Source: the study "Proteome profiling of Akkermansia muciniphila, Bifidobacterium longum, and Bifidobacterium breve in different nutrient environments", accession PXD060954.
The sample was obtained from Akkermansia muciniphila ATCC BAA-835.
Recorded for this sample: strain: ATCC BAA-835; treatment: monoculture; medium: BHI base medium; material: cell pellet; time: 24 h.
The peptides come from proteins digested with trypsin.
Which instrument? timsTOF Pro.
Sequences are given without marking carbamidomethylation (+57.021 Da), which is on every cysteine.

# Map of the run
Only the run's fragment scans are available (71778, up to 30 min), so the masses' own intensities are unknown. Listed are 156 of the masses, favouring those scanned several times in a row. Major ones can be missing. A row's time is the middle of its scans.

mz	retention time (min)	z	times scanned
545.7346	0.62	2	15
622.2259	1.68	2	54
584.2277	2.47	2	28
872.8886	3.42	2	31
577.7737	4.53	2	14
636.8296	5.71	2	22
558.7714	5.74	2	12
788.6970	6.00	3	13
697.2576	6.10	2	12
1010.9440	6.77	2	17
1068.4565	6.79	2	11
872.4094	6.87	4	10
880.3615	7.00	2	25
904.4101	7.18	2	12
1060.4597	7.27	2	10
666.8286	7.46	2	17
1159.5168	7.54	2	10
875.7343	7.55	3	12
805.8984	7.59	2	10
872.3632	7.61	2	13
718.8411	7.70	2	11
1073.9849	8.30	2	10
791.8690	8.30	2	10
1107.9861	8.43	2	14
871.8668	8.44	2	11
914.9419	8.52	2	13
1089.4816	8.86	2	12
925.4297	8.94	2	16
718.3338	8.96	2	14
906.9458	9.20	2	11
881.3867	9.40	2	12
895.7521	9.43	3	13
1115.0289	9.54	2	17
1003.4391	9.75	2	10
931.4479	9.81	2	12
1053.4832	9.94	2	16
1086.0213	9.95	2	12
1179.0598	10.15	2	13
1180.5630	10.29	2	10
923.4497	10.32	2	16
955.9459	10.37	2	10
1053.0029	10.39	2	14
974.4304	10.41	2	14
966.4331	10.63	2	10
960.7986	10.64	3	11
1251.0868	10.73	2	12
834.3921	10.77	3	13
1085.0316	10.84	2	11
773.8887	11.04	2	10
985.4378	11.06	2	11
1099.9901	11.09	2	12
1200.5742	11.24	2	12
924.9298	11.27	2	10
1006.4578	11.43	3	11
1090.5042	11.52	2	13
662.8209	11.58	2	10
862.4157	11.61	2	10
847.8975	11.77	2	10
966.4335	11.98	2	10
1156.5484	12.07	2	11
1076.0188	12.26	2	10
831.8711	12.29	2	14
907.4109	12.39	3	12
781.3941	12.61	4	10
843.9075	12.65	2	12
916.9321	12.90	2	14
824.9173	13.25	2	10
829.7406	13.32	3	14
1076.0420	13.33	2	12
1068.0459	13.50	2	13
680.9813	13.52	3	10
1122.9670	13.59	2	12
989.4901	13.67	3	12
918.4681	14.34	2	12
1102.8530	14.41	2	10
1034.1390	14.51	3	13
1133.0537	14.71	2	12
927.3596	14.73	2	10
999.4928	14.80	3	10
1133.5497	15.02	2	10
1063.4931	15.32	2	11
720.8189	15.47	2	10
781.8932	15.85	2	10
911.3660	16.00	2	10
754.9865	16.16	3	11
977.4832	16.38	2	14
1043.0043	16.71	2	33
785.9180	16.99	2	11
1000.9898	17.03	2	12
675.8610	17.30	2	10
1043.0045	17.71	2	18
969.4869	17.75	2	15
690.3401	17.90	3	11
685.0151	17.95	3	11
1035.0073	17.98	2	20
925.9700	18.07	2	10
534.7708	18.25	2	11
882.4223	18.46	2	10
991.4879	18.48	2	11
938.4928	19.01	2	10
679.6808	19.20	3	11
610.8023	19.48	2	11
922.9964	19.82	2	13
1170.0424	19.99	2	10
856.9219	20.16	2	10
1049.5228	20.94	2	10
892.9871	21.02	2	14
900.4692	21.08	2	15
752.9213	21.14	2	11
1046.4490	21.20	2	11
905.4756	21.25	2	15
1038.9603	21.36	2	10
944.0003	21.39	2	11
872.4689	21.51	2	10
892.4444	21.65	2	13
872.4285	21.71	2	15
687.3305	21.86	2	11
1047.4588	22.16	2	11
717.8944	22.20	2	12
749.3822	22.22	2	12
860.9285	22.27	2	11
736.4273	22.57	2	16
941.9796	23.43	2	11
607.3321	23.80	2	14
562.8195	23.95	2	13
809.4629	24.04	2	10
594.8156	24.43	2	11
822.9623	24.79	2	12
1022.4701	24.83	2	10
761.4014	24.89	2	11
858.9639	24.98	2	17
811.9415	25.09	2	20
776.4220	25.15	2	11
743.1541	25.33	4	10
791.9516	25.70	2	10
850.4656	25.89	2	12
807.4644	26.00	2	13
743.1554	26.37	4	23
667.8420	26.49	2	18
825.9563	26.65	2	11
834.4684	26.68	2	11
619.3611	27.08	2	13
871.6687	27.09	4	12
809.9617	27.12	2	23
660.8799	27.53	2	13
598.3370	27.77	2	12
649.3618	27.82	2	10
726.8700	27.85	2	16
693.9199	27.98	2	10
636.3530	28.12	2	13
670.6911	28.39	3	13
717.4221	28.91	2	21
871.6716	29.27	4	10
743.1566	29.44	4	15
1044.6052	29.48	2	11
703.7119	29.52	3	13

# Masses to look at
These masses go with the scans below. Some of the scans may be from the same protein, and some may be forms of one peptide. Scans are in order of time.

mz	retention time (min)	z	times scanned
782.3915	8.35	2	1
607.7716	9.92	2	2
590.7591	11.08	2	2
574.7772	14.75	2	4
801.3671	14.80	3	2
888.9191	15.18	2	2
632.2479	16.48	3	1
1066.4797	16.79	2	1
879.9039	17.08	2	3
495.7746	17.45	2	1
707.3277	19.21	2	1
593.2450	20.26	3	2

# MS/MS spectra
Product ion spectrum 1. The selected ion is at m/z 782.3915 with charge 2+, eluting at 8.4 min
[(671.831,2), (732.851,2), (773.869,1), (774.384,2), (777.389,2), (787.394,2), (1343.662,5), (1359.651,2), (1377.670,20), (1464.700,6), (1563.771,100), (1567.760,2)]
Peptide: VSPQEHVSNEVNPK (about even, 60%)
Marked peaks: y13++ = 732.851, p-NH3++ = 773.869, b7 = 777.389, y7 = 787.394, y12-H2O = 1359.651, y12 = 1377.670, y13 = 1464.700, p = 1563.771

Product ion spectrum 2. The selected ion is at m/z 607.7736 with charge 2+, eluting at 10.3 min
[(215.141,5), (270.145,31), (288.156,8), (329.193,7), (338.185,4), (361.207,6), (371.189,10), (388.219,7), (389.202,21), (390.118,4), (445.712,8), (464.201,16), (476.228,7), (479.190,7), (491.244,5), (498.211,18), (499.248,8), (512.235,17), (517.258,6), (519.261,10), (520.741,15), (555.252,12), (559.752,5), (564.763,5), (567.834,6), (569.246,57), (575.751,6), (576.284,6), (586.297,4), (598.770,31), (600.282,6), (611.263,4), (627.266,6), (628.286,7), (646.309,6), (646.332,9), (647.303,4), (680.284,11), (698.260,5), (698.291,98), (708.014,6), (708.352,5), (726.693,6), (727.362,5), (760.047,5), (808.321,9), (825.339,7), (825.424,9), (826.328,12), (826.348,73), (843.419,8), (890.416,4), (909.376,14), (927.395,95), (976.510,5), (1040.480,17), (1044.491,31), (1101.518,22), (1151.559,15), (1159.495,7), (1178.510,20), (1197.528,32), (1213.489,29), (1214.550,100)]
Peptide: SSLTQEACYR (almost certain, 99%)
Marked peaks: b3-H2O = 270.145, b3 = 288.156, a4 = 361.207, b4-H2O = 371.189, b4 = 389.202, y7++ = 464.201, y3 = 498.211, b5-H2O = 499.248, y8-NH3++ = 512.235, b5 = 517.258, y8++ = 520.741, y9-H2O++ = 555.252, y4 = 569.246, p-H2O++ = 598.770, b6-H2O = 628.286, y5-H2O = 680.284, y5 = 698.291, y6 = 826.348, y7 = 927.395, y8 = 1040.480, p = 1214.550

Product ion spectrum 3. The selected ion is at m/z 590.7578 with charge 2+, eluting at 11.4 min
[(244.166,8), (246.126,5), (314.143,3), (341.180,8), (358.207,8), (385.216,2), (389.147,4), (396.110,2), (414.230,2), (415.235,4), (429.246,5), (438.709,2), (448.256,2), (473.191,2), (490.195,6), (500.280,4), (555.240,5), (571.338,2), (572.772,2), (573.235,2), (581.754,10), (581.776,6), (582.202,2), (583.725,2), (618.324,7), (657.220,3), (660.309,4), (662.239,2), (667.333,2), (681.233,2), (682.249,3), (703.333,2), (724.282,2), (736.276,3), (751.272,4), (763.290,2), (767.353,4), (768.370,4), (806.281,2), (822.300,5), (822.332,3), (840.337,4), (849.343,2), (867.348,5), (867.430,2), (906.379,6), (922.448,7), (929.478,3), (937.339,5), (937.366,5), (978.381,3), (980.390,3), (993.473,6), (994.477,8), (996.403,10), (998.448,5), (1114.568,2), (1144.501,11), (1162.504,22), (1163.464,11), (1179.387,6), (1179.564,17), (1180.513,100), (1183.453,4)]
Peptide: CLDMCAAPGGK as its M+1 isotope (more likely than not, 80%)
Marked peaks: a2 = 246.126, y4-NH3 = 341.180, y4 = 358.207, b3 = 389.147, y5 = 429.246, y6 = 500.280, y7 = 660.309, b7 = 822.300, y9 = 906.379

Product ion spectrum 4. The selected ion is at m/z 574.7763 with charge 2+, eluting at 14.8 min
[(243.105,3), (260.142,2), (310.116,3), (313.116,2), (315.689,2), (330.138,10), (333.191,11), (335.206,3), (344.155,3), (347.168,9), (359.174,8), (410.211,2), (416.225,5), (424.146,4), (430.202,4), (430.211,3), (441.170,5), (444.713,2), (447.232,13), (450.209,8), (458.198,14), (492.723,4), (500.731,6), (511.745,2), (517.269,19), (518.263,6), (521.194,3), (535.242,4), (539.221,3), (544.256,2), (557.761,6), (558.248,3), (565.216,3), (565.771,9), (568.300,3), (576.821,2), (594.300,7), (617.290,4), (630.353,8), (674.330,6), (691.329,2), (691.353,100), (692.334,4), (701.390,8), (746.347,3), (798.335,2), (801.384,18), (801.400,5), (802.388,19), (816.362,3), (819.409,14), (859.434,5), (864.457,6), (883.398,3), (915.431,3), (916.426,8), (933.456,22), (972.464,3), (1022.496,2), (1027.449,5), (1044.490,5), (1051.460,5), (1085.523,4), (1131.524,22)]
Peptide: NTNQPFNWK (almost certain, 99%)
Marked peaks: b3-NH3 = 313.116, b3 = 330.138, y2 = 333.191, internal TNQ = 344.155, y6++ = 410.211, a4 = 430.202, y3-NH3 = 430.211, b4-NH3 = 441.170, y3 = 447.232, b4 = 458.198, p-H2O++ = 565.771, y4 = 594.300, y5-NH3 = 674.330, y5 = 691.353, y6-NH3 = 802.388, b7 = 816.362, y6 = 819.409, y7-NH3 = 916.426, y7 = 933.456

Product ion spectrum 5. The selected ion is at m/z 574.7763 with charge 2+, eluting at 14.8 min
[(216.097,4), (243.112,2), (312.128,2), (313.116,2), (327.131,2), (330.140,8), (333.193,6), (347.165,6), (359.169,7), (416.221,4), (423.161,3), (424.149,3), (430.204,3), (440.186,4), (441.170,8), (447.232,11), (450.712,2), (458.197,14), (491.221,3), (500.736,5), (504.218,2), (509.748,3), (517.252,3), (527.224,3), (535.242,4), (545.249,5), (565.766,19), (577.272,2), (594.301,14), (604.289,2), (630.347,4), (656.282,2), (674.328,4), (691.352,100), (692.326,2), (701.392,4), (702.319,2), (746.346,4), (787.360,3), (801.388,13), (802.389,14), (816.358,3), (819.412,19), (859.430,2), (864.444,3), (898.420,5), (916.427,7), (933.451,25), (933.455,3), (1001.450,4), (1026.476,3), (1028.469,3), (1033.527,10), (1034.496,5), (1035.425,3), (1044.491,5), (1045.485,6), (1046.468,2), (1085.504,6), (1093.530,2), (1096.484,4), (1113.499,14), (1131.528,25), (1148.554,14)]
Same precursor as scan 4 and at about the same time. The peaks in common include scan 4's b4, b7, y2, y3, y4, y5, y6 and y7.
Peptide: NTNQPFNWK (almost certain, 99%)
Marked peaks: b2 = 216.097, b3-H2O = 312.128, b3-NH3 = 313.116, b3 = 330.140, y2 = 333.193, internal PFN = 359.169, y3-NH3 = 430.204, b4-H2O = 440.186, b4-NH3 = 441.170, y3 = 447.232, b4 = 458.197, internal PFNW = 545.249, p-H2O++ = 565.766, y4-NH3 = 577.272, y4 = 594.301, y5-NH3 = 674.328, y5 = 691.352, b6 = 702.319, y6-NH3 = 802.389, b7 = 816.358, y6 = 819.412, y7-NH3 = 916.427, y7 = 933.455, y8 = 1034.496

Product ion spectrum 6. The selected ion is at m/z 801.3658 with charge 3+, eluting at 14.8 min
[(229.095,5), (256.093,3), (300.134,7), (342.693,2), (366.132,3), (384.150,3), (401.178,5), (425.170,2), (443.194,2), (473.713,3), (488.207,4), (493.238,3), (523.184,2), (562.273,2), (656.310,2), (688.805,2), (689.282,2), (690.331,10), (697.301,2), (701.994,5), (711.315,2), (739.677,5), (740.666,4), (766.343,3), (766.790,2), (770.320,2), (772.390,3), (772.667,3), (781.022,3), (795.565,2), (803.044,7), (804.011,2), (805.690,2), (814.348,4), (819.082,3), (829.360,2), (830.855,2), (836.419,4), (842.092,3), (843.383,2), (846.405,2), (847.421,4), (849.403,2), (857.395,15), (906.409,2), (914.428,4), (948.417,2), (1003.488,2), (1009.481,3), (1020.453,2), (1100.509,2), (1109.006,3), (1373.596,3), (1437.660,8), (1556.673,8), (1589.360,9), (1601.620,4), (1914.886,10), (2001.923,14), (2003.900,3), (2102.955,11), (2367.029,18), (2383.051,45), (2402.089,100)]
Peptide: ANNTSSNLYQHYYGVQAAMNR (almost certain, 99%)
Marked peaks: b4-NH3 = 384.150, b4 = 401.178, b5 = 488.207, y5 = 562.273, b7 = 689.282, y6 = 690.331, b12++ = 697.301, y19+++ = 739.677, b13-NH3++ = 770.320, y14++ = 857.395, y15++ = 914.428, y9 = 1009.481, y19++ = 1109.006, y12 = 1437.660, b13 = 1556.673, y16 = 1914.886, y17 = 2001.923, y18 = 2102.955, p = 2402.089

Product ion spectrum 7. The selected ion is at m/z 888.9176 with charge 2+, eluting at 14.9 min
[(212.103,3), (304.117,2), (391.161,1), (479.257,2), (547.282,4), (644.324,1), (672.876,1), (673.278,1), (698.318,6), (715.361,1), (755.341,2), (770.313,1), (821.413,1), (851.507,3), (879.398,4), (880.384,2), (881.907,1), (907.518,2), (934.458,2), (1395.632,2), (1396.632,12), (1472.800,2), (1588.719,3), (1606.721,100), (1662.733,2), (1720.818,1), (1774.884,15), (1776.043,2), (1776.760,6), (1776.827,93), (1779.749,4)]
Peptide: GIPNPGCFNSSVTGGNAK (highly likely, 90%)
Marked peaks: internal PN = 212.103, b5 = 479.257, y6 = 547.282, internal PNPGCF = 673.278, y14++ = 698.318, y15++ = 755.341, y10 = 934.458, y14 = 1395.632, y16-H2O = 1588.719, y16 = 1606.721, p = 1776.827

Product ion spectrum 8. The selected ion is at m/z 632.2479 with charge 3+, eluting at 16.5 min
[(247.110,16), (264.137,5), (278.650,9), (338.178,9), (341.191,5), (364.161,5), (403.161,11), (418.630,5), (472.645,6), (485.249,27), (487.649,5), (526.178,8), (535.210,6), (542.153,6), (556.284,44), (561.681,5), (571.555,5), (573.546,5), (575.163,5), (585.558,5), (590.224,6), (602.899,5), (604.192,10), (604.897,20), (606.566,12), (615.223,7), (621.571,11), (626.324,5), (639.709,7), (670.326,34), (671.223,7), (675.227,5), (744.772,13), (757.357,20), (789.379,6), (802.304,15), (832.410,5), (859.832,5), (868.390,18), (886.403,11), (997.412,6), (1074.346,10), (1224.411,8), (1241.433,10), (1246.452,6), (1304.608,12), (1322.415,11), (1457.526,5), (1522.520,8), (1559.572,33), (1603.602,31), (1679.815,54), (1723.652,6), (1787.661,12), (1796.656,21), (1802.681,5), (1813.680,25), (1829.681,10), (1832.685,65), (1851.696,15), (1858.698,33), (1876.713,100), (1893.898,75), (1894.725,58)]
Peptide: no confident match

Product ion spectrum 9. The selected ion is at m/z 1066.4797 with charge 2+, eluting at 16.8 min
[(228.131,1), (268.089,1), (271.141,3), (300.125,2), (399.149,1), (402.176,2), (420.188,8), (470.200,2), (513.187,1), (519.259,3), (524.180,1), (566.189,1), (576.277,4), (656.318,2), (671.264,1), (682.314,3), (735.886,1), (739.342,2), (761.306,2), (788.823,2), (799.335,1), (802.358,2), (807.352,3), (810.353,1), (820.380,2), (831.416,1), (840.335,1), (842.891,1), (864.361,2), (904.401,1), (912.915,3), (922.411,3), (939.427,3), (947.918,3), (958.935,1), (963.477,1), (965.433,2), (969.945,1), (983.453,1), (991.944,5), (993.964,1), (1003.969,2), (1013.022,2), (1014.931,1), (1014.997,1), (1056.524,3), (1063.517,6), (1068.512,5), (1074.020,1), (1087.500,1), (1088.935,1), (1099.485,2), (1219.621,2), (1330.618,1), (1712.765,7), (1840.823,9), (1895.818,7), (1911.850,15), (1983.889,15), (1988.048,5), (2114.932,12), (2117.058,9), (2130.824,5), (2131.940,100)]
Peptide: ANNTSSNLYQHYYGVQAAM (almost certain, 99%)
Marked peaks: internal QAA = 271.141, b3 = 300.125, y4-H2O = 402.176, y4 = 420.188, b5-H2O = 470.200, y5 = 519.259, y6 = 576.277, b7-H2O = 671.264, y7 = 739.342, b8 = 802.358, b14++ = 807.352, b17-NH3++ = 947.918, b9 = 965.433, b18-NH3++ = 983.453, b18++ = 991.944, b15 = 1712.765, b16 = 1840.823, b17 = 1911.850, p = 2131.940

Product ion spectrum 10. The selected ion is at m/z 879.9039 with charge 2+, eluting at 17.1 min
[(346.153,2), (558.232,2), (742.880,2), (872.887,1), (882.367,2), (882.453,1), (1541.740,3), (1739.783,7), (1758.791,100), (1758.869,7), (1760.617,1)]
Peptide: CGKPDGLFTYMQEGR (about even, 60%)
Marked peaks: b3 = 346.153, b5 = 558.232, y13 = 1541.740, p = 1758.791

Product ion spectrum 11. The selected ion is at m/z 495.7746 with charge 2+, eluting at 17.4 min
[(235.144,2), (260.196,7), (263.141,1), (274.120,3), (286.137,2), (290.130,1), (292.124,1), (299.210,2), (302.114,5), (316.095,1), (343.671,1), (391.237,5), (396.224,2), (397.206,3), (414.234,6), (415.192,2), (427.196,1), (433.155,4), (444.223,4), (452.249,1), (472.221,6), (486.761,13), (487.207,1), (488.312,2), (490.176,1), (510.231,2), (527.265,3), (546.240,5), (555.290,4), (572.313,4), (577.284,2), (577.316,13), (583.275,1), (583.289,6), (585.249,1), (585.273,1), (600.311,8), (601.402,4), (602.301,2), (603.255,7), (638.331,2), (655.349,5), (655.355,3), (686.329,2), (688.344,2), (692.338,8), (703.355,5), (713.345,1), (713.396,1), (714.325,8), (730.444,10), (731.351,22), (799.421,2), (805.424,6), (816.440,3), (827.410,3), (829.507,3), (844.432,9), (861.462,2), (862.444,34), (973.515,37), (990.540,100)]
Peptide: KGLDWMLK (almost certain, 99%)
Marked peaks: y2 = 260.196, internal GLD = 286.137, b3 = 299.210, y3 = 391.237, b4-H2O = 396.224, b4-NH3 = 397.206, b4 = 414.234, internal DWM = 433.155, p-H2O++ = 486.761, a5 = 572.313, y4 = 577.316, b5-NH3 = 583.289, b5 = 600.311, y5 = 692.338, a6 = 703.355, b6-H2O = 713.345, b6-NH3 = 714.325, b6 = 731.351, y6 = 805.424, a7 = 816.440, b7-NH3 = 827.410, b7 = 844.432, y7 = 862.444, p = 990.540

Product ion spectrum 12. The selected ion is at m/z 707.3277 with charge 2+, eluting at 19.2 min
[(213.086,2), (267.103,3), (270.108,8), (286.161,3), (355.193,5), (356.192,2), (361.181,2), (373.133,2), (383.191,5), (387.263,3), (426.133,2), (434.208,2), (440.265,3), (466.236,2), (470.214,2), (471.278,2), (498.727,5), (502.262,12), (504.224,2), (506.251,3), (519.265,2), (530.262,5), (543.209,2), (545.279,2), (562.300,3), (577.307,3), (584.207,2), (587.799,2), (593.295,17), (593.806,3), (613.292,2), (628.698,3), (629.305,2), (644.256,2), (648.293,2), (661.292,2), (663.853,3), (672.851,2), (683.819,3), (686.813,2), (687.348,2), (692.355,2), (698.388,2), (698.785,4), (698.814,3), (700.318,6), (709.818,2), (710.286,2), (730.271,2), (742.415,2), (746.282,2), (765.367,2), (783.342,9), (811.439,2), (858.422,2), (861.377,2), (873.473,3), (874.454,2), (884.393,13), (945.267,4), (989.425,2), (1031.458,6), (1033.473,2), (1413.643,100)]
Peptide: PDGLFTYMQEGR (almost certain, 99%)
Marked peaks: b2 = 213.086, b3 = 270.108, y3 = 361.181, b4 = 383.191, a5 = 502.262, b5 = 530.262, b6-H2O = 613.292, p-NH3++ = 698.814, y6 = 783.342, y7 = 884.393, y8 = 1031.458, p = 1413.643

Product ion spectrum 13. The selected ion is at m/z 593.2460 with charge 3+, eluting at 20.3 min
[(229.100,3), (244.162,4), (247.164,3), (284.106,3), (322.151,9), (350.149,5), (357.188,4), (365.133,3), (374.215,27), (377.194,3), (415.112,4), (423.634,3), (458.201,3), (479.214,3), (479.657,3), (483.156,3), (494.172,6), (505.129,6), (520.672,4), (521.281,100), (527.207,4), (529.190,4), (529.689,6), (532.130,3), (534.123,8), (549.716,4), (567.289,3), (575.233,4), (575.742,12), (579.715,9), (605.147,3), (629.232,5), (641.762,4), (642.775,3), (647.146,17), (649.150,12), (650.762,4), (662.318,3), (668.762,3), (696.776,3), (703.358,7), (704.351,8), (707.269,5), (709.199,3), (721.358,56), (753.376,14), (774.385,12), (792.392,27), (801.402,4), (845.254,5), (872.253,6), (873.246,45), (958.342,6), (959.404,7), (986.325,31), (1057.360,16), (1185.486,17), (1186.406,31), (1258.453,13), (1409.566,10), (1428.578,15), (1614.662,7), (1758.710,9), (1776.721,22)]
Peptide: unidentified

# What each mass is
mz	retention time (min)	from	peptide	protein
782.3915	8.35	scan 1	VSPQEHVSNEVNPK (uncertain)	Fmu (Sun) domain protein (B2ULP9), if the peptide is right
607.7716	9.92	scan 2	SSLTQEACYR	Fmu (Sun) domain protein (B2ULP9)
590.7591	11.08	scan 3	CLDMCAAPGGK as its M+1 isotope (uncertain)	Fmu (Sun) domain protein (B2ULP9), if the peptide is right
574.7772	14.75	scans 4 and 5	NTNQPFNWK	Terpene cyclase/mutase family protein (B2UR65)
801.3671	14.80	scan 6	ANNTSSNLYQHYYGVQAAMNR	Terpene cyclase/mutase family protein (B2UR65)
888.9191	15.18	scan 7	GIPNPGCFNSSVTGGNAK	Fmu (Sun) domain protein (B2ULP9)
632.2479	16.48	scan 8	unknown	-
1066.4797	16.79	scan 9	ANNTSSNLYQHYYGVQAAM	Terpene cyclase/mutase family protein (B2UR65)
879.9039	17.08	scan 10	CGKPDGLFTYMQEGR (uncertain)	Terpene cyclase/mutase family protein (B2UR65), if the peptide is right
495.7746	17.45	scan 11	KGLDWMLK	Terpene cyclase/mutase family protein (B2UR65)
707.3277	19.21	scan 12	PDGLFTYMQEGR	Terpene cyclase/mutase family protein (B2UR65)
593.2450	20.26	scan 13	unknown	-

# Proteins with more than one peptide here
- Scans 2 and 7: 2 peptides of Fmu (Sun) domain protein (Amuc_0098, B2ULP9). These scans cover residues 196-213 and 271-280 of its 322 residues. Scans 1 and 3 may belong here too.
- Scans 4, 5, 6, 9, 11 and 12: 5 peptides of Terpene cyclase/mutase family protein (Amuc_1124, B2UR65). These scans cover residues 353-364 and 394-431 of its 507 residues. Scan 10 may belong here too.